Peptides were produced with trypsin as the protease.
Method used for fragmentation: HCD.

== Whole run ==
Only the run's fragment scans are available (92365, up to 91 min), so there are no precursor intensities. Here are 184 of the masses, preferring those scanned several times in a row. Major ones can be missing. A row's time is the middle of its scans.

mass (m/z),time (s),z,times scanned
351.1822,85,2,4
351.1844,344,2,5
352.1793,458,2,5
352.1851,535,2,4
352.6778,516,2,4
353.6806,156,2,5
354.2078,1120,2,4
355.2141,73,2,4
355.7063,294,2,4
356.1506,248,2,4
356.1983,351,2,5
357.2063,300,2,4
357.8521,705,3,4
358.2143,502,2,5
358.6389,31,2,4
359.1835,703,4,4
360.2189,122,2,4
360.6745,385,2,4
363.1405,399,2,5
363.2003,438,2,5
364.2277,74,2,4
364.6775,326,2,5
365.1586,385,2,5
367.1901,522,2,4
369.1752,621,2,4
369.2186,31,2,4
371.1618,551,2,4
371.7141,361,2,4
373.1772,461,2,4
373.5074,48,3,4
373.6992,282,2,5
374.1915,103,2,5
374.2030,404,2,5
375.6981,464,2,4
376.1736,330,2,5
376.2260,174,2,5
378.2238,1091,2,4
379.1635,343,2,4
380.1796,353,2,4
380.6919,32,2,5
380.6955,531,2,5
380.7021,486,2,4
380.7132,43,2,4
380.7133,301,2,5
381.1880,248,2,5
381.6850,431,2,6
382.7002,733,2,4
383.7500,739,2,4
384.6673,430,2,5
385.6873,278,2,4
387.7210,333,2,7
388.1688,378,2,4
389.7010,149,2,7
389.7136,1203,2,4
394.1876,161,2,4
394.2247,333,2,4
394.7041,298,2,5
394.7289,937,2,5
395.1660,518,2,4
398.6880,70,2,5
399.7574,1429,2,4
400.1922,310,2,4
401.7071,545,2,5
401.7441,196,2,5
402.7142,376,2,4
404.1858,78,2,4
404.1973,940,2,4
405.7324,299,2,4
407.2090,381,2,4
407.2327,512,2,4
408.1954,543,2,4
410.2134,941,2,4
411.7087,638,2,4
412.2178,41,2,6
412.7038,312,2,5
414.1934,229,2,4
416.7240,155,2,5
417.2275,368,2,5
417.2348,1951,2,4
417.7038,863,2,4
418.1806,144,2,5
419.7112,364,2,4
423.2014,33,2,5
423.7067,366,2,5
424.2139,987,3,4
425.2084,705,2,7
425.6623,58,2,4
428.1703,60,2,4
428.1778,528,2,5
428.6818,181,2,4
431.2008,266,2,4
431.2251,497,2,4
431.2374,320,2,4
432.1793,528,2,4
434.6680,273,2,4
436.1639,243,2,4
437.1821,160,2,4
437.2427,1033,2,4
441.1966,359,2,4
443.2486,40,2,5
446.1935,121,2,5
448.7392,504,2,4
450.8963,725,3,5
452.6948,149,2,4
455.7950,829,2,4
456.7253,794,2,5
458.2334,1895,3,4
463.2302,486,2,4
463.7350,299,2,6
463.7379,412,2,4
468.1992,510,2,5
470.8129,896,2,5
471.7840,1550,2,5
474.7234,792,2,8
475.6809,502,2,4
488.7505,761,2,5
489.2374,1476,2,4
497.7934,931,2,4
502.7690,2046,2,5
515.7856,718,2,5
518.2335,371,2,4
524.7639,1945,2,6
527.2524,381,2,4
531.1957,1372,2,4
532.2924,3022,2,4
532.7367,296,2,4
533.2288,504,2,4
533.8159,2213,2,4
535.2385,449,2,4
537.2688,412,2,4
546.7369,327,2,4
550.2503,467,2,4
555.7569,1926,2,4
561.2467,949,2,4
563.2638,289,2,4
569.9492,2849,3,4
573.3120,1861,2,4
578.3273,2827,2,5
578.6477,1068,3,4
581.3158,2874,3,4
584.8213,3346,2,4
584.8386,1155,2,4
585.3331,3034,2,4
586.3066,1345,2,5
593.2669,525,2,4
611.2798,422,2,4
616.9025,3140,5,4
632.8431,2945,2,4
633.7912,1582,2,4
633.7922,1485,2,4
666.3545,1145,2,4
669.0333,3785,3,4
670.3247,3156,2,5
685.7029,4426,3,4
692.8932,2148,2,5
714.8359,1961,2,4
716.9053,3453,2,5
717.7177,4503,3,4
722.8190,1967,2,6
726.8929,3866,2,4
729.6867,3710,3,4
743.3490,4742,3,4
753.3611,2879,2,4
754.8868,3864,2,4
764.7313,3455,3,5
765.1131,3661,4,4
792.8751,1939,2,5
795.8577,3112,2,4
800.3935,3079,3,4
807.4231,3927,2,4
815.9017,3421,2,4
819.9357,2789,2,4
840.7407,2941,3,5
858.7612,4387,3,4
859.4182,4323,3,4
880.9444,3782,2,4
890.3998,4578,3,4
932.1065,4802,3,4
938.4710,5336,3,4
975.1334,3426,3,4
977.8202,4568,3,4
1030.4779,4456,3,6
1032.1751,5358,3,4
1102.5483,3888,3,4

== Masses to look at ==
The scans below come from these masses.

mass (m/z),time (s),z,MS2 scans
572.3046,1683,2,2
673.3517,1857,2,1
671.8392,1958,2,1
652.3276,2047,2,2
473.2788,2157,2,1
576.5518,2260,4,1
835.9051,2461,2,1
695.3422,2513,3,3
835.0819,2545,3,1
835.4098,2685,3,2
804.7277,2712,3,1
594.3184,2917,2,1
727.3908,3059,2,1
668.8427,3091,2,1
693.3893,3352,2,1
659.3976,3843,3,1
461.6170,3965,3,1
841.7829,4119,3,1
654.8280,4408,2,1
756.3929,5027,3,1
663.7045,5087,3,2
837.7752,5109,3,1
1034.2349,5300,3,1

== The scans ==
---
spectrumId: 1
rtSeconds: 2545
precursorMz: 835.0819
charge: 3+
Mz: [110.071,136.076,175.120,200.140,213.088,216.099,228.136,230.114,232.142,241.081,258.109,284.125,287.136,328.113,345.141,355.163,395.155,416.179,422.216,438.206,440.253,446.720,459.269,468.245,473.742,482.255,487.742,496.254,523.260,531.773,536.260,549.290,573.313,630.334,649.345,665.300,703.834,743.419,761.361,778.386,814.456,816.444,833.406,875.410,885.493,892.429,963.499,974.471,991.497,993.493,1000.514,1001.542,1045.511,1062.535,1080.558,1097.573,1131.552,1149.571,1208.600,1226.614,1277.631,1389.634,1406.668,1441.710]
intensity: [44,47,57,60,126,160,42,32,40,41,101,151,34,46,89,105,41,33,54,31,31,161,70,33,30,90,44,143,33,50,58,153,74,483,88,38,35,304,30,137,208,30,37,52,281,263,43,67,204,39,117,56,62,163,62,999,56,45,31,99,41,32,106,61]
Ion assignments: y_1 +R 175.12, y_2 +G 232.14, y_5 +GGL 459.27, y_6 +N 573.31, y_7 +G 630.33, y_8 +L 743.42, y_9 +A 814.46, y_10 +A 885.49, y_11 +D 1000.51, y_12 +P 1097.57, y_12(2+) 549.29, y_13 +E 1226.61, y_15 +SQ 1441.71, b_2 +NL 228.14, b_4 +GH 422.22, b_5 +N 536.26, b_6 +L 649.35, b_7 +E 778.39, b_8 +N 892.43, b_8(2+) 446.72, b_9 +V 991.50, b_9(2+) 496.25, b_10 +A 1062.54, b_10(2+) 531.77, b_11 +S 1149.57, b_12 +Q 1277.63, b_13 +E 1406.67, b_13(2+) 703.83, y_13-18 1208.60, b_7-17 761.36, b_8-17 875.41, b_8-17(2+) 438.21, b_9-17 974.47, b_9-17(2+) 487.74, b_10-17 1045.51, b_10-17(2+) 523.26, b_11-18 1131.55, b_13-17 1389.63, a_2 200.14, a_9 963.50, int(PD) 213.09, int(SQ) 216.10, int(QE-28) 230.11, int(QE) 258.11, int(PDA) 284.13, int(ASQ) 287.14, int(SQE) 345.14, int(QEP) 355.16, int(ASQE) 416.18, int(PDAAL) 468.25, imm(H) 110.07
Peptide: NLGHNLENVASQEPDAALGNGGLGR
ID confidence: 99%

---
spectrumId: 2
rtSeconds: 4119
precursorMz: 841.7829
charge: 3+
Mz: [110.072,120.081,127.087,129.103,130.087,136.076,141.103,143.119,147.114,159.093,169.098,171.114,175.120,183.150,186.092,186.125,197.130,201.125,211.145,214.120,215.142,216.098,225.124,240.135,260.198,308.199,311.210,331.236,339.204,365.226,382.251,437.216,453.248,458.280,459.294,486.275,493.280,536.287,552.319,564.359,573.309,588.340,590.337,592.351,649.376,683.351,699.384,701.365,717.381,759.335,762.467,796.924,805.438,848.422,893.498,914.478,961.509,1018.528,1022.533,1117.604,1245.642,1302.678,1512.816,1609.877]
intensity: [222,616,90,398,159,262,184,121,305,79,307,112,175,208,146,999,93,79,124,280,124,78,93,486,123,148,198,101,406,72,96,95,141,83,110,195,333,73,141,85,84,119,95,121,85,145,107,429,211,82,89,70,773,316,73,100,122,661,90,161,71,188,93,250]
Ion assignments: y_1 +K 147.11, y_2 +I 260.20, y_3 +A 331.24, y_4 +Q 459.29, y_5 +E 588.34, y_6 +E 717.38, y_7 +M 848.42, y_8 +L 961.51, y_9 +G 1018.53, y_10 +V 1117.60, y_12 +GQ 1302.68, y_14 +PI 1512.82, y_15 +P 1609.88, y_15(2+) 805.44, b_2 +NV 214.12, b_5 +PAA 453.25, b_6 +V 552.32, b_7 +F 699.38, b_9 +SQ 914.48, y_1-18 129.10, y_1-17 130.09, y_15-17(2+) 796.92, a_2 186.13, int(PA-28) 141.10, int(AV-28) 143.12, int(PA) 169.10, int(AV) 171.11, int(PI-28) 183.15, int(VP) 197.13, int(PI) 211.15, int(SQ) 216.10, int(PAA) 240.14, int(PPI) 308.20, int(VPAA) 339.20, int(PAAVF) 486.28, int(PPIGQ) 493.28, int(PAAVFS) 573.31, int(PPIGQV) 592.35, imm(F) 120.08
Peptide: NVPAAVFSQPPIGQVGLMEEQAIK
ID confidence: 99%

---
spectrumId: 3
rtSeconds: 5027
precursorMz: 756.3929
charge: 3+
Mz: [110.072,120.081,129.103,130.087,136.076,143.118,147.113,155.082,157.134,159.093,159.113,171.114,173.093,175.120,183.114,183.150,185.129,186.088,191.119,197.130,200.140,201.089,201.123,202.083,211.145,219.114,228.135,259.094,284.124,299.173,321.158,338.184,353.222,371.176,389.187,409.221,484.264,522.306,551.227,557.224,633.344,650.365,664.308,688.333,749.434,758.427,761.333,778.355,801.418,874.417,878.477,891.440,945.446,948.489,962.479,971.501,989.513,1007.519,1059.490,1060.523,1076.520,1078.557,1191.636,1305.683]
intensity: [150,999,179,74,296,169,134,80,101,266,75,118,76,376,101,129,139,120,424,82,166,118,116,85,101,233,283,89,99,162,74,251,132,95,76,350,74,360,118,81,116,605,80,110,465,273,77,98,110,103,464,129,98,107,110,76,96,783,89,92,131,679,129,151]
Ion assignments: y_1 +R 175.12, y_2 +Y 338.18, y_3 +A 409.22, y_4 +I 522.31, y_5 +Q 650.37, y_6 +V 749.43, y_7 +E 878.48, y_8 +E 1007.52, y_9 +A 1078.56, y_10 +L 1191.64, y_11 +N 1305.68, b_2 +AF 219.11, b_5 +SNM 551.23, b_6 +L 664.31, b_7 +N 778.36, b_8 +L 891.44, b_9 +A 962.48, b_10 +N 1076.52, y_2-17 321.16, y_5-17 633.34, y_8-18 989.51, b_7-17 761.33, b_8-17 874.42, b_9-17 945.45, b_10-17 1059.49, a_2 191.12, int(LA-28) 157.13, int(AE-28) 173.09, int(LA) 185.13, int(AN) 186.09, int(LN-28) 200.14, int(AE) 201.09, int(SN) 202.08, int(LN) 228.14, int(EE) 259.09, int(NLA) 299.17, imm(F) 120.08, imm(Y) 136.08
Peptide: AFSNMLNLANLAEEVQIAYR
ID confidence: 90%

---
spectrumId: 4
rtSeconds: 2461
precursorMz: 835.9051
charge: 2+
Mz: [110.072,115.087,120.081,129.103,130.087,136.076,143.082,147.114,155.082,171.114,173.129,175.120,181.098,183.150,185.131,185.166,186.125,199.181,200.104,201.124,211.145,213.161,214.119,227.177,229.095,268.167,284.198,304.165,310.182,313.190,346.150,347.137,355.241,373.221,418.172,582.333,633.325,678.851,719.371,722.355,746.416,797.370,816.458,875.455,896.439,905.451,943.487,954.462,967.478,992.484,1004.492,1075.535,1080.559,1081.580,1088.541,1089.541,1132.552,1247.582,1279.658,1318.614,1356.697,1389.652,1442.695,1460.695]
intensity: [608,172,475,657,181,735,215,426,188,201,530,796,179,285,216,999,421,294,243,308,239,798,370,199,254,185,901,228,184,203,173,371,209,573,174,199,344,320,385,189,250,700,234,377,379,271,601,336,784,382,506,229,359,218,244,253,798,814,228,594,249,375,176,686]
Ion assignments: y_1 +K 147.11, y_7 797.37, y_8 +V 896.44, y_9 +A 967.48, y_10 +I 1080.56, y_12 +AQ 1279.66, b_3 +GNG 229.10, y_1-18 129.10, y_1-17 130.09, imm(Y) 136.08
Peptide: GNGYAQIAVGTDDVYK
ID confidence: 90%

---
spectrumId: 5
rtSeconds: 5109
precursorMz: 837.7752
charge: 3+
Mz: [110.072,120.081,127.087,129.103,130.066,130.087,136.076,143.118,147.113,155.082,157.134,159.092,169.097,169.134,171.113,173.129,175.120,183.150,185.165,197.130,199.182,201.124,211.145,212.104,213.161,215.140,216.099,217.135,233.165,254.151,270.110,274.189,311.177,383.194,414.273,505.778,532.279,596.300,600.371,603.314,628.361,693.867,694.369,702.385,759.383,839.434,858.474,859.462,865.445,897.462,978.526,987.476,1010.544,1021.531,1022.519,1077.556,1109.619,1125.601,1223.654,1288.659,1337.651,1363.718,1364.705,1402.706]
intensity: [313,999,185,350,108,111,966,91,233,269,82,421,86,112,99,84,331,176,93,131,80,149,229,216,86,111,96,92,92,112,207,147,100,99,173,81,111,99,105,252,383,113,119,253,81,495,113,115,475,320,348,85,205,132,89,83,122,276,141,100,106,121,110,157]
Ion assignments: y_1 +R 175.12, y_2 +V 274.19, y_4 +EE 532.28, y_5 +A 603.31, y_6 +V 702.39, y_7 +Y 865.45, y_8 +L 978.53, y_9 +F 1125.60, y_10 +Y 1288.66, y_11 +N 1402.71, b_6 628.36, b_9 +PGD 897.46, b_10 +L 1010.54, b_10(2+) 505.78, b_11 +V 1109.62, b_12 +N 1223.65, b_13(2+) +Y 693.87, int(PG-28) 127.09, int(VA-28) 143.12, int(PG) 155.08, int(VP-28) 169.13, int(VA) 171.11, int(LV-28) 185.17, int(VP) 197.13, int(LV) 213.16, int(PGV) 254.15, int(PGD) 270.11, int(PGDL) 383.19, imm(F) 120.08, imm(Y) 136.08, b_13(2+) M+1 694.37
Peptide: ARFPGVPGDLVNYFLYVAEEVR
ID confidence: 99%

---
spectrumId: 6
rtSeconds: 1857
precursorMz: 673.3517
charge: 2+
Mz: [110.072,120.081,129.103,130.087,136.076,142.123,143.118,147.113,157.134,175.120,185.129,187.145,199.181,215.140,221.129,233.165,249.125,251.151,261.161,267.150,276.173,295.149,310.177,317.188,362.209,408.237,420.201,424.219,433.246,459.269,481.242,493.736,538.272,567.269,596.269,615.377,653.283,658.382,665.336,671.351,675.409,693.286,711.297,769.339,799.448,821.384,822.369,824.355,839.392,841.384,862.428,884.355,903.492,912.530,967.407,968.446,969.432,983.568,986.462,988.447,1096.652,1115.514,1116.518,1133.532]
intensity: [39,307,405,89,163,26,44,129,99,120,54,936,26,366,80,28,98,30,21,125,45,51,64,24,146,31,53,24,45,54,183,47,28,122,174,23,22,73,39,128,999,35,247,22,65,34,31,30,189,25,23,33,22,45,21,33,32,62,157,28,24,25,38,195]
Ion assignments: no assignments
Peptide: none found
Part of the spectrum fits: TIFFKDDGNYK [z=2] - y_1 147.11, b_2 215.14, y_2 310.18, b_3 362.21, y_3 424.22, y_4 481.24, y_5 596.27, y_6 711.30, y_7 839.39, y_8 986.46, y_9 1133.53

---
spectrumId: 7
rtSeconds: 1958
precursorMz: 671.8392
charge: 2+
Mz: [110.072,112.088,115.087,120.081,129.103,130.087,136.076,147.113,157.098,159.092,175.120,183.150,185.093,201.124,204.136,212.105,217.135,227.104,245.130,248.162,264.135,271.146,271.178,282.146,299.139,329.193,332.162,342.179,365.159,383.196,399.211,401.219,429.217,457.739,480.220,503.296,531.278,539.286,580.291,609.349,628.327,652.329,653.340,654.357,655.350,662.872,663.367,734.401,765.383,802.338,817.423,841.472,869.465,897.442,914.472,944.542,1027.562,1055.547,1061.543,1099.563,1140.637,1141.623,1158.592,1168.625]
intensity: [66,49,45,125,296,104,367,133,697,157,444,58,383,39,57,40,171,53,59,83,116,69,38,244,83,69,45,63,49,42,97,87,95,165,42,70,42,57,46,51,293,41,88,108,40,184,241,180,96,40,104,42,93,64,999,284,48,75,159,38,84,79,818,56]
Ion assignments: y_1 +R 175.12, y_4 +SLQ 503.30, y_7 +GQE 817.42, y_8 +P 914.47, y_8(2+) 457.74, y_9 +F 1061.54, y_9(2+) 531.28, y_10 +P 1158.59, y_11(2+) +P 628.33, b_2 +SP 185.09, b_3 +P 282.15, b_4 +F 429.22, y_8-17 897.44, b_3-18 264.14, a_2 157.10, a_4 401.22, int(SL) 201.12, int(PF-28) 217.14, int(PF) 245.13, imm(R-17) 112.09, imm(F) 120.08
Peptide: SPPFPGQESLQR
ID confidence: 99%

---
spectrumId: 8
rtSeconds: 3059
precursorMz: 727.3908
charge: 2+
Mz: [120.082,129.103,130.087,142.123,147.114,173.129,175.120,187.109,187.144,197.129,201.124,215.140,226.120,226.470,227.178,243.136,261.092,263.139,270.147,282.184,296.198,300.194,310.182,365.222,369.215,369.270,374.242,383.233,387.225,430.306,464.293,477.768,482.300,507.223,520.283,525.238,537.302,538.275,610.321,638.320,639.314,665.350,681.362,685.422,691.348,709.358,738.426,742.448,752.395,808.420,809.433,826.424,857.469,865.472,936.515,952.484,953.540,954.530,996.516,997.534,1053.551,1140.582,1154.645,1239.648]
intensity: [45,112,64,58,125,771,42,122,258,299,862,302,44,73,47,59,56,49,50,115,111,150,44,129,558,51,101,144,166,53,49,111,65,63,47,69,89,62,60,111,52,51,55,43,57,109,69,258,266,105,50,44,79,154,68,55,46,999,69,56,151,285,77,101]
Ion assignments: y_1 +K 147.11, y_3 +NL 374.24, y_4 +Y 537.30, y_5 +Q 665.35, y_6 +S 752.40, y_7 +I 865.47, y_8 +M 996.52, y_9 +G 1053.55, y_10 +S 1140.58, y_11 +V 1239.65, b_2 +IT 215.14, y_1-18 129.10, y_1-17 130.09, y_4-17 520.28, b_2-18 197.13, b_3-18 296.20, b_4-18 383.23, a_2 187.14
Peptide: ITVSGMISQYNLK
ID confidence: 99%

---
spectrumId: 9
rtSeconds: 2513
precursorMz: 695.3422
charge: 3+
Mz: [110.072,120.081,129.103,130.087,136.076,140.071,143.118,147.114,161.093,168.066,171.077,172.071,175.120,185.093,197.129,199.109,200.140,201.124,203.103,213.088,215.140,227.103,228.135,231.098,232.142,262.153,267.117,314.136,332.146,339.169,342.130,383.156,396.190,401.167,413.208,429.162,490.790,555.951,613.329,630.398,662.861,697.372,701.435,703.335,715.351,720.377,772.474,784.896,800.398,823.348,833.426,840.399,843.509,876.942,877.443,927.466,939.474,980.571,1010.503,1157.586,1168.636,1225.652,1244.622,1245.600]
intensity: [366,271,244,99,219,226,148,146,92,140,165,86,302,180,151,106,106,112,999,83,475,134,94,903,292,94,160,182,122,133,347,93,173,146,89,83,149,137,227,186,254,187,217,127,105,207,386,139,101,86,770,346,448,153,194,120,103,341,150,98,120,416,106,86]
Ion assignments: y_1 +R 175.12, y_6 630.40, y_7 +A 701.44, y_8 +A 772.47, y_9 +A 843.51, y_10 +H 980.57, y_10(2+) 490.79, y_12 +GM 1168.64, y_13 +G 1225.65, y_13(2+) 613.33, y_14(2+) +V 662.86, y_15(2+) +D 720.38, y_16(2+) +E 784.90, y_17(2+) +P 833.43, y_18(2+) +S 876.94, y_19(2+) +T 927.47, b_2 +TE 231.10, b_3 +T 332.15, b_2-18 213.09, b_3-18 314.14, b_4-18 401.17, a_2 203.10, int(SP) 185.09, int(LT-18) 197.13, int(PE-28) 199.11, int(LT) 215.14, int(PE) 227.10, int(PED) 342.13, int(SPED) 429.16, imm(H) 110.07, y_18(2+) M+1 877.44
Peptide: TETSPEDVGGMHAAAGILTAR
ID confidence: 99%
Probably mixed in: EINGAGINASFAVHQDIDGR [z=3] - y_2 232.14, y_6 703.34, y_7 840.40, y_8 939.47, y_9 1010.50

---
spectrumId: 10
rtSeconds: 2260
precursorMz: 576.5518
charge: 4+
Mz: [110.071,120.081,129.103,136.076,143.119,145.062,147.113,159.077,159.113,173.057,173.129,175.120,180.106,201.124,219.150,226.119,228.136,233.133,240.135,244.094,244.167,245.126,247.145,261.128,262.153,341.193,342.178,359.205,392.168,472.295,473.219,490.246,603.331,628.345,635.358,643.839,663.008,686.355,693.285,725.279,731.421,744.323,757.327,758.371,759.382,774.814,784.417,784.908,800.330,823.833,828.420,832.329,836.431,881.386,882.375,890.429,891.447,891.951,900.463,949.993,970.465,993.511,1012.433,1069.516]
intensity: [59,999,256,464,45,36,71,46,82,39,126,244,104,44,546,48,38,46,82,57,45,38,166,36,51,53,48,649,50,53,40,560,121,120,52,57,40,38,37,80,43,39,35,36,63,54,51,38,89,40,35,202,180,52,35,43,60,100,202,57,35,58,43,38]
Ion assignments: y_1 +R 175.12, y_4 +PSM 490.25, y_5 +I 603.33, y_6 +K 731.42, y_14(2+) 836.43, y_15(2+) +Q 900.46, y_16(2+) +V 949.99, y_17(2+) +S 993.51, y_18(3+) +A 686.36, b_2 +FV 247.15, y_4-17 473.22, y_15-17(2+) 891.95, a_2 219.15, int(AS) 159.08, int(VQ) 228.14, int(EN) 244.09, imm(F) 120.08
Peptide: FVASVQSERPDLENKIPSMR
ID confidence: 90%

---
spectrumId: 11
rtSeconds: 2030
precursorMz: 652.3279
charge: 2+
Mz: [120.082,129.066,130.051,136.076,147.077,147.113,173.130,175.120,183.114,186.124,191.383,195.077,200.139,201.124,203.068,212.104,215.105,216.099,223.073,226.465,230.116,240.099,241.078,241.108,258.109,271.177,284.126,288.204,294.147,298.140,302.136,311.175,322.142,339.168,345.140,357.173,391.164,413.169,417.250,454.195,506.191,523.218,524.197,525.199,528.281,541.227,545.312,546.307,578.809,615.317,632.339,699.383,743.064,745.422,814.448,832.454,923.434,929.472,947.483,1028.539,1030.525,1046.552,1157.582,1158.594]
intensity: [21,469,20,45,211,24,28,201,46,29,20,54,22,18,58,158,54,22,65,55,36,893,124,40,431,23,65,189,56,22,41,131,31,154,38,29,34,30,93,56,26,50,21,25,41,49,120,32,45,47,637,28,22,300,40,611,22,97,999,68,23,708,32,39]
Ion assignments: y_1 +R 175.12, y_2 +L 288.20, y_3 +E 417.25, y_4 +Q 545.31, y_5 +S 632.34, y_6 +L 745.42, y_7 +S 832.45, y_8 +D 947.48, y_9 +V 1046.55, b_2 +EQ 258.11, y_2-17 271.18, y_4-17 528.28, y_5-17 615.32, y_7-18 814.45, y_8-18 929.47, y_9-18 1028.54, y_10-17 1157.58, y_10-18(2+) 578.81, b_2-18 240.10, b_3-18 339.17, b_4-18 454.20, b_5-18 541.23, a_2 230.12, int(SL-28) 173.13, int(SL-18) 183.11, int(SL) 201.12, int(DS) 203.07, int(VD) 215.11, int(SQ) 216.10, int(VDS-18) 284.13, int(VDS) 302.14, int(SQE) 345.14, y_10-17 M+1 1158.59
Peptide: EQVDSLSQELR
ID confidence: 99%

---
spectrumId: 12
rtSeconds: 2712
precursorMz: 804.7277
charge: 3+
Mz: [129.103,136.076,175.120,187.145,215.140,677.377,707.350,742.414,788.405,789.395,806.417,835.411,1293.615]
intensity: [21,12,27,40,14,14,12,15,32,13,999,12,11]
Ion assignments: y_1 +R 175.12, y_5 707.35, y_6 +Q 835.41, y_10 1293.62, b_2 +TL 215.14, b_13(2+) 789.40, a_2 187.15, imm(Y) 136.08
Peptide: TLEQLENYKN[Deamidated]ETIQFEQQR
ID confidence: 80%
Other contenders: something else, probability 20%

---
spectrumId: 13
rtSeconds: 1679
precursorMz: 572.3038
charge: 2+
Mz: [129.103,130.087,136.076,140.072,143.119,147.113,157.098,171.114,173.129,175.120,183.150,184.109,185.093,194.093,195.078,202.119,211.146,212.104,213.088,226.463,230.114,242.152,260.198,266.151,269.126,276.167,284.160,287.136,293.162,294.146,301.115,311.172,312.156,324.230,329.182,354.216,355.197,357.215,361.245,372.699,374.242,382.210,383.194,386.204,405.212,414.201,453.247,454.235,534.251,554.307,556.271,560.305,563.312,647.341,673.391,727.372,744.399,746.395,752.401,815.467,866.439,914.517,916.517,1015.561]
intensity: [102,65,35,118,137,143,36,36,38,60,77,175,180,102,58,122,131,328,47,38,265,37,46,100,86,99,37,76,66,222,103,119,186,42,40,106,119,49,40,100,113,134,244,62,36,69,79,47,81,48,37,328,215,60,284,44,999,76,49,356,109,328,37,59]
Ion assignments: y_1 +R 175.12, y_2 +T 276.17, y_3 +E 405.21, y_4 +E 534.25, y_5 +L 647.34, y_6 +P 744.40, y_6(2+) 372.70, y_9 +TGI 1015.56, b_2 +QT 230.11, b_3 +G 287.14, y_6-17 727.37, b_2-18 212.10, b_2-17 213.09, b_3-18 269.13, b_4-18 382.21, b_4-17 383.19, a_2 202.12, int(IPL) 324.23
Peptide: QTGIPLEETR
ID confidence: 99%

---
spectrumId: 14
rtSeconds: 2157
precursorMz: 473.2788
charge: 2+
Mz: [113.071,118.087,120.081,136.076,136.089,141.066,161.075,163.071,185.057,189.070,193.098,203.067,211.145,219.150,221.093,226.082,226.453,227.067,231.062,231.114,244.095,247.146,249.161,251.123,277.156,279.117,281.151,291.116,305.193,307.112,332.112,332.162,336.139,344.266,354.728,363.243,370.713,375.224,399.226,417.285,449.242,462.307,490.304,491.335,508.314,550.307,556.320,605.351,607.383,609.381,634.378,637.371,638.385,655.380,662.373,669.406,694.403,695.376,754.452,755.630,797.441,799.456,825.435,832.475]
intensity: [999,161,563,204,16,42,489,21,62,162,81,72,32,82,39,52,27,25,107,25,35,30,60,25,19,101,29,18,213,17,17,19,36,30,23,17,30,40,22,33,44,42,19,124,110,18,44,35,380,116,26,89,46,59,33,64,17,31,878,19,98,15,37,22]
Ion assignments: y_5 556.32, y_6 +I 669.41, y_7 +Y 832.48, b_2 +LY 277.16, a_2 249.16, imm(Y) 136.08
Peptide: LYIGNIPR
ID confidence: 85%
Other contenders: something else, probability 15%

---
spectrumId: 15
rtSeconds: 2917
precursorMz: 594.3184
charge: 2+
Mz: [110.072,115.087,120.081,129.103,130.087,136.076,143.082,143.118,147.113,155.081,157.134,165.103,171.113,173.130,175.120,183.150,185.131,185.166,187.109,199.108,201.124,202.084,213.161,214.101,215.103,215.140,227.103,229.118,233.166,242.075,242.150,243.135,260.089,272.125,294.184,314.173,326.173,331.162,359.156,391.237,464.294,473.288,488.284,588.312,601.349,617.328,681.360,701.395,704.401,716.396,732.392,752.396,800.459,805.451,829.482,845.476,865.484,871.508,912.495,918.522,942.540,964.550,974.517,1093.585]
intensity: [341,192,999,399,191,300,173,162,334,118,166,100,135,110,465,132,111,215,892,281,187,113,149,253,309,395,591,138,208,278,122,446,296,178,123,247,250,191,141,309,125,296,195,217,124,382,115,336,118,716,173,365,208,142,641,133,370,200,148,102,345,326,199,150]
Ion assignments: y_1 +R 175.12, y_4 +ALE 488.28, y_5 +E 617.33, y_6 +V 716.40, y_7 +L 829.48, b_3 +GSD 260.09, b_4 +V 359.16, b_3-18 242.08, a_4 331.16
Peptide: GSDVLVEALER
ID confidence: 99%
Probably mixed in: IEAAVLDALNR [z=2] - b_2 243.14, b_3 314.17, y_4 473.29, y_5 588.31, y_6 701.40, y_8 871.51, y_9 942.54

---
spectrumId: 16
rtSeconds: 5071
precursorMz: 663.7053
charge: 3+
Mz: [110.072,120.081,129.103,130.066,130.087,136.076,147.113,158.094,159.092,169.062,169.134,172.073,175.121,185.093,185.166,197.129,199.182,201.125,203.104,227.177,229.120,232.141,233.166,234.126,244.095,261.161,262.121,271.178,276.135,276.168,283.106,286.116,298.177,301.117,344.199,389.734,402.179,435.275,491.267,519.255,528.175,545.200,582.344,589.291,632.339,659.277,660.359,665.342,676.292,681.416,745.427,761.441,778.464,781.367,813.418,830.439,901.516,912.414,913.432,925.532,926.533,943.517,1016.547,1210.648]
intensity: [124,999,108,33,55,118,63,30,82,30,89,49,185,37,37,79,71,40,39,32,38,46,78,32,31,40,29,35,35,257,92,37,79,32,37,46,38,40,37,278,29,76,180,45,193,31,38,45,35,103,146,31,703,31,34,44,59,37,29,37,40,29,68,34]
Ion assignments: y_1 +R 175.12, y_2 +T 276.17, y_5 +GAD 519.26, y_6 +L 632.34, y_7 +I 745.43, y_9 +GV 901.52, y_10 +D 1016.55, b_2 +TT 203.10, y_1-17 158.09, b_2-18 185.09, b_3-18 298.18, int(LI-28) 199.18, int(LI) 227.18, int(IF-28) 233.17, int(QD) 244.10, int(IF) 261.16, int(FQ) 276.14, int(QDG) 301.12, imm(F) 120.08
Peptide: TTIVGLIFQDGVILGADTR
ID confidence: 90%

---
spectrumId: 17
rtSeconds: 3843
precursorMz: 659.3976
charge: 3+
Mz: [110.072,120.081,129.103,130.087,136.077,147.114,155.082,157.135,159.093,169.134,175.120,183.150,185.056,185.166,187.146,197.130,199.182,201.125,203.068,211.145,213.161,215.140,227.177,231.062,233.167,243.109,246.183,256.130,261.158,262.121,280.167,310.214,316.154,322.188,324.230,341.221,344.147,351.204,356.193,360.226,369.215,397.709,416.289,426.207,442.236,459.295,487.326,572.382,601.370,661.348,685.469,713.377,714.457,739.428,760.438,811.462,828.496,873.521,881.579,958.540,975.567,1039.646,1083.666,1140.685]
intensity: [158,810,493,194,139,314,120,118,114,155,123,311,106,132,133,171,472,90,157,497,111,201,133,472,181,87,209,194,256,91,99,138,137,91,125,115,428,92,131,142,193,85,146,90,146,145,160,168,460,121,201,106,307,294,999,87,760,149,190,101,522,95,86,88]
Ion assignments: y_1 +K 147.11, y_2 +N 261.16, y_3 +V 360.23, y_4 +V 459.30, y_5 +L 572.38, y_6 +I 685.47, y_8 +PV 881.58, y_10 +TG 1039.65, b_2 +II 227.18, b_3 +P 324.23, y_1-18 129.10, y_1-17 130.09, a_2 199.18
Peptide: IIPGTLPSSATGPVILVVNK
ID confidence: 99%
Probably mixed in: DDLFNINAGIVK [z=2] - b_2 231.06, y_2 246.18, b_3 344.15, y_4 416.29, y_5 487.33, y_6 601.37, y_7 714.46, y_8 828.50, y_9 975.57

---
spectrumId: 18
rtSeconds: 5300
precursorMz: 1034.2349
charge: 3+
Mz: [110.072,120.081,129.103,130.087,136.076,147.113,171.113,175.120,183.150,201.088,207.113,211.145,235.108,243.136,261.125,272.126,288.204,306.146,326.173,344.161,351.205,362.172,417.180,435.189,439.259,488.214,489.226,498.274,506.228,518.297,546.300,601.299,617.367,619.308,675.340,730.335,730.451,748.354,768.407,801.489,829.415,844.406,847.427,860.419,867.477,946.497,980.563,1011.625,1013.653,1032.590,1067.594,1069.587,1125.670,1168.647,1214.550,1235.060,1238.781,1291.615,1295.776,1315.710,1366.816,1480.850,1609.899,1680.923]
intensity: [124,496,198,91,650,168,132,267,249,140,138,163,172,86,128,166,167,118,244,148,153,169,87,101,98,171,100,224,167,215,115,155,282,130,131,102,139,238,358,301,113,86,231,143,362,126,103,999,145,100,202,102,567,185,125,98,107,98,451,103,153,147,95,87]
Ion assignments: y_1 +R 175.12, y_2 +L 288.20, y_4 +TE 518.30, y_5 +V 617.37, y_6 +I 730.45, y_7 +A 801.49, y_9 +PI 1011.63, y_10 +N 1125.67, y_12 +GL 1295.78, y_13 +A 1366.82, y_14 +N 1480.85, y_15 +E 1609.90, y_16 +A 1680.92, b_2 +SF 235.11, b_3 +A 306.15, b_4 +E 435.19, b_5 +A 506.23, b_6 +L 619.31, b_7 +E 748.35, b_8 +V 847.43, b_9 +V 946.50, y_20-17(2+) 1069.59, y_22-17(2+) 1168.65, b_4-18 417.18, b_5-18 488.21, b_6-18 601.30, b_7-18 730.34, b_8-18 829.42, a_2 207.11, int(GL) 171.11, int(PI-28) 183.15, int(AE) 201.09, int(PI) 211.15, int(LE) 243.14, int(PY) 261.13, int(AEA) 272.13, int(PYT-18) 344.16, int(PYT) 362.17, int(PYTLAE) 675.34, imm(F) 120.08, imm(Y) 136.08
Peptide: SFAEALEVVPYTLAENAGLNPIAIVTELR
ID confidence: 90%

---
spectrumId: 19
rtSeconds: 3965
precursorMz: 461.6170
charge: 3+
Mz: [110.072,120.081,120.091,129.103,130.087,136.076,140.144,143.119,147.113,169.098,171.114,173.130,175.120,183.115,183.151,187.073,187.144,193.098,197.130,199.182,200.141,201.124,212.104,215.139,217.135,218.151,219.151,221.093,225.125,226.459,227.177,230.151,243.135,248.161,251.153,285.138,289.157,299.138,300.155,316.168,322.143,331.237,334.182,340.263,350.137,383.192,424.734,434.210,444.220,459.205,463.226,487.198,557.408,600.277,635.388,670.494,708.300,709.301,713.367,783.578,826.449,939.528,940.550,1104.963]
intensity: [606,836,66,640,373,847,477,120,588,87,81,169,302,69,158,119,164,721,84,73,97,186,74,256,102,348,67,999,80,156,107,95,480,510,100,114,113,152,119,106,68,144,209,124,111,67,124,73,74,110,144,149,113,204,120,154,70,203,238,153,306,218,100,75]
Ion assignments: y_1 +K 147.11, y_2 +A 218.15, y_3 +L 331.24, y_5 +LL 557.41, y_6 +L 670.49, y_7 +L 783.58, y_11(2+) 635.39, b_2 +IS 201.12, b_4 +DF 463.23, b_5 +H 600.28, b_6 +L 713.37, b_7 +L 826.45, b_8 +L 939.53, y_1-18 129.10, y_1-17 130.09, y_2-18 200.14, b_2-18 183.12, a_2 173.13, int(LLL) 340.26, int(SDF) 350.14, int(SDFH) 487.20, imm(H) 110.07, imm(F) 120.08
Peptide: ISDFHLLLLLAK
ID confidence: 99%

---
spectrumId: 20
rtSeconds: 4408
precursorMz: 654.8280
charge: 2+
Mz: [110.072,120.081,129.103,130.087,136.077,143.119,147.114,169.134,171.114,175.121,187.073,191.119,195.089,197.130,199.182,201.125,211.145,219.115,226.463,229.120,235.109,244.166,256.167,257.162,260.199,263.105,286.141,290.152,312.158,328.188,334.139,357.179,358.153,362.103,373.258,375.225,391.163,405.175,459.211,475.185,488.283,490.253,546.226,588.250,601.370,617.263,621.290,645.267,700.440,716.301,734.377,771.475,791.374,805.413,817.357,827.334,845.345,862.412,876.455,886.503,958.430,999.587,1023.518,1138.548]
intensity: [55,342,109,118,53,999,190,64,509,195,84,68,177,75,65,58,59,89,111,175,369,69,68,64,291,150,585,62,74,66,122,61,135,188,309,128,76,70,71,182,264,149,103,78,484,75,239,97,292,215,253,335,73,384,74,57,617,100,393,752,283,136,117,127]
Ion assignments: y_1 +K 147.11, y_2 +I 260.20, y_3 +D 375.23, y_4 +D 490.25, y_5 +M 621.29, y_6 +L 734.38, y_7 +A 805.41, y_8 +A 876.46, y_9 +F 1023.52, y_10 +D 1138.55, b_2 +GL 171.11, b_3 +D 286.14, y_1-18 129.10, y_1-17 130.09, a_2 143.12, int(AAL) 256.17, int(FAA) 290.15, int(DFA) 334.14, int(MDD) 362.10, int(LMDD) 475.19, imm(F) 120.08
Peptide: GLDFAALMDDIK
ID confidence: 99%

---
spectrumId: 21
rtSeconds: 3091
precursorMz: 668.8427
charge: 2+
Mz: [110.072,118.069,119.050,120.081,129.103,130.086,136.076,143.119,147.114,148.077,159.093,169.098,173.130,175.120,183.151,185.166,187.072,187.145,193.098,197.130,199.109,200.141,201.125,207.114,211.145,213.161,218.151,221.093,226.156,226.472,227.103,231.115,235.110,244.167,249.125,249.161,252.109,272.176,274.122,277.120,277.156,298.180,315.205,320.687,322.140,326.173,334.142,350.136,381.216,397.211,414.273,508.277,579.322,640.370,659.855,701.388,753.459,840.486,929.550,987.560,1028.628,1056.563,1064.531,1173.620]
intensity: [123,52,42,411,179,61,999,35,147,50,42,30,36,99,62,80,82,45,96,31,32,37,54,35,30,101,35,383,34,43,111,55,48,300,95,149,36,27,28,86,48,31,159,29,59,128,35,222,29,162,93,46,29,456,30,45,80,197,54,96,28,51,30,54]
Ion assignments: y_1 +K 147.11, y_2 +P 244.17, y_3 +A 315.21, y_4 +V 414.27, y_6 +PE 640.37, y_6(2+) 320.69, y_7 +L 753.46, y_8 +S 840.49, y_9 +F 987.56, y_11 +GE 1173.62, b_2 +YG 221.09, b_3 +E 350.14, y_1-18 129.10, y_1-17 130.09, y_2-18 226.16, y_3-17 298.18, a_2 193.10, a_3 322.14, int(AP) 169.10, int(SL-28) 173.13, int(LP-28) 183.15, int(GE) 187.07, int(PE-28) 199.11, int(SL) 201.13, int(FS-28) 207.11, int(LP) 211.15, int(PE) 227.10, int(FS) 235.11, int(EF-28) 249.13, int(EF) 277.12, int(PEV) 326.17, int(GEF) 334.14, int(PEVA) 397.21, imm(F) 120.08, imm(Y) 136.08
Peptide: YGEFSLPEVAPK
ID confidence: 99%

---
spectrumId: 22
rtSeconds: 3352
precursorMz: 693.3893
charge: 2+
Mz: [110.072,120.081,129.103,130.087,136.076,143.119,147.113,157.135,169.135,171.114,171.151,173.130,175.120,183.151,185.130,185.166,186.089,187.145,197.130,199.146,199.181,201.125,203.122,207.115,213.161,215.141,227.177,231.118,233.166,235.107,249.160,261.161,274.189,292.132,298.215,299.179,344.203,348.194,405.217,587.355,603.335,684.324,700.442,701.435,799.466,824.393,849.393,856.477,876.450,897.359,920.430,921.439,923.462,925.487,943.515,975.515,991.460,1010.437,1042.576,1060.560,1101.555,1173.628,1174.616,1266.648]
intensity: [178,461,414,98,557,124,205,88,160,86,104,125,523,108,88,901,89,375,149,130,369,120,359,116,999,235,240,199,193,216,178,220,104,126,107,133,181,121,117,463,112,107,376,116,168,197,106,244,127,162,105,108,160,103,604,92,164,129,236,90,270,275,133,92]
Ion assignments: y_1 +K 147.11, y_7 799.47, y_8 +G 856.48, y_9 +S 943.52, y_10 +V 1042.58, y_11 +M 1173.63, b_2 +IV 213.16, b_3 +M 344.20, y_1-18 129.10, y_1-17 130.09, y_9-18 925.49, a_2 185.17
Peptide: IVMVSGPIDDVLK
ID confidence: 70%
Other contenders: IVMVSGPVEDVLK, probability 20%
More than one peptide fits the precursor and some of the fragments.

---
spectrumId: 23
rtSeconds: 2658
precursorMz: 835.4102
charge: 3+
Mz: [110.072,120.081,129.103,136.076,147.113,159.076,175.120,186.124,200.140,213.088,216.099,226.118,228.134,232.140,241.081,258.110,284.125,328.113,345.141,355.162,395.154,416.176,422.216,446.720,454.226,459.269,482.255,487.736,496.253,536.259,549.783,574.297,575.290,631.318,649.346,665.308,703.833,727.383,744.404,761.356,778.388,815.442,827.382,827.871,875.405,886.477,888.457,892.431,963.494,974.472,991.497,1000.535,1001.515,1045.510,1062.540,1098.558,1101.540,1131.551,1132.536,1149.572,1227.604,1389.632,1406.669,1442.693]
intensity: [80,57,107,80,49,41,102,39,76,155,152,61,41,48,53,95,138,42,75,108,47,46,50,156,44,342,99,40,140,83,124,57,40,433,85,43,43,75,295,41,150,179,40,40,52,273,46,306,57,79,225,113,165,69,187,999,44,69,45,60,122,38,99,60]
Relative to scan 1, this peptide measures about 0.98 Da heavier. Shared peaks include scan 1's b_9(2+), b_10, b_11, b_13, b_13(2+), y_1, y_2 and y_5. Shifted by that mass: that scan's y_6 to 574.30, y_7 to 631.32, y_8 to 744.40, y_9 to 815.44, y_10 to 886.48.
Ion assignments: y_1 +R 175.12, y_2 +G 232.14, y_5 +GGL 459.27, y_6 +N[Deamidated] 574.30, y_7 +G 631.32, y_8 +L 744.40, y_9 +A 815.44, y_10 +A 886.48, y_11 +D 1001.52, y_12 +P 1098.56, y_12(2+) 549.78, y_13 +E 1227.60, y_15 +SQ 1442.69, b_2 +NL 228.13, b_4 +GH 422.22, b_5 +N 536.26, b_6 +L 649.35, b_7 +E 778.39, b_8 +N 892.43, b_8(2+) 446.72, b_9 +V 991.50, b_9(2+) 496.25, b_10 +A 1062.54, b_11 +S 1149.57, b_11(2+) 575.29, b_13 +QE 1406.67, b_13(2+) 703.83, y_8-17 727.38, y_22-18(2+) 1101.54, b_7-17 761.36, b_8-17 875.41, b_9-17 974.47, b_9-17(2+) 487.74, b_10-17 1045.51, b_11-18 1131.55, b_11-17 1132.54, b_13-17 1389.63, a_2 200.14, int(AS) 159.08, int(PD) 213.09, int(SQ) 216.10, int(QE) 258.11, int(PDA) 284.13, int(SQE) 345.14, int(QEP) 355.16, int(ASQE) 416.18, imm(H) 110.07
Peptide: NLGHNLENVASQEPDAALGN[Deamidated]GGLGR
ID confidence: 99%

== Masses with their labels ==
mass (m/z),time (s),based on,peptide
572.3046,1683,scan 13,QTGIPLEETR
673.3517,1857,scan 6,no label
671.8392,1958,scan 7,SPPFPGQESLQR
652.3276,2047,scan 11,EQVDSLSQELR
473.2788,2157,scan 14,LYIGNIPR
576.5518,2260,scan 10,FVASVQSERPDLENKIPSMR
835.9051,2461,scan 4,GNGYAQIAVGTDDVYK
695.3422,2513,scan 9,TETSPEDVGGMHAAAGILTAR
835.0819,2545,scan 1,NLGHNLENVASQEPDAALGNGGLGR
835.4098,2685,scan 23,NLGHNLENVASQEPDAALGN[Deamidated]GGLGR
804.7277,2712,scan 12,TLEQLENYKN[Deamidated]ETIQFEQQR (uncertain)
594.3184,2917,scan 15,GSDVLVEALER
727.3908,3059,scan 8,ITVSGMISQYNLK
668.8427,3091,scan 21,YGEFSLPEVAPK
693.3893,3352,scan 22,IVMVSGPIDDVLK (uncertain)
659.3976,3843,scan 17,IIPGTLPSSATGPVILVVNK
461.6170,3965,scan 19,ISDFHLLLLLAK
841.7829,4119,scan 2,NVPAAVFSQPPIGQVGLMEEQAIK
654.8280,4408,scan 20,GLDFAALMDDIK
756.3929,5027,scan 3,AFSNMLNLANLAEEVQIAYR
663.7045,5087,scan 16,TTIVGLIFQDGVILGADTR
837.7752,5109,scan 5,ARFPGVPGDLVNYFLYVAEEVR
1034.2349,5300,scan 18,SFAEALEVVPYTLAENAGLNPIAIVTELR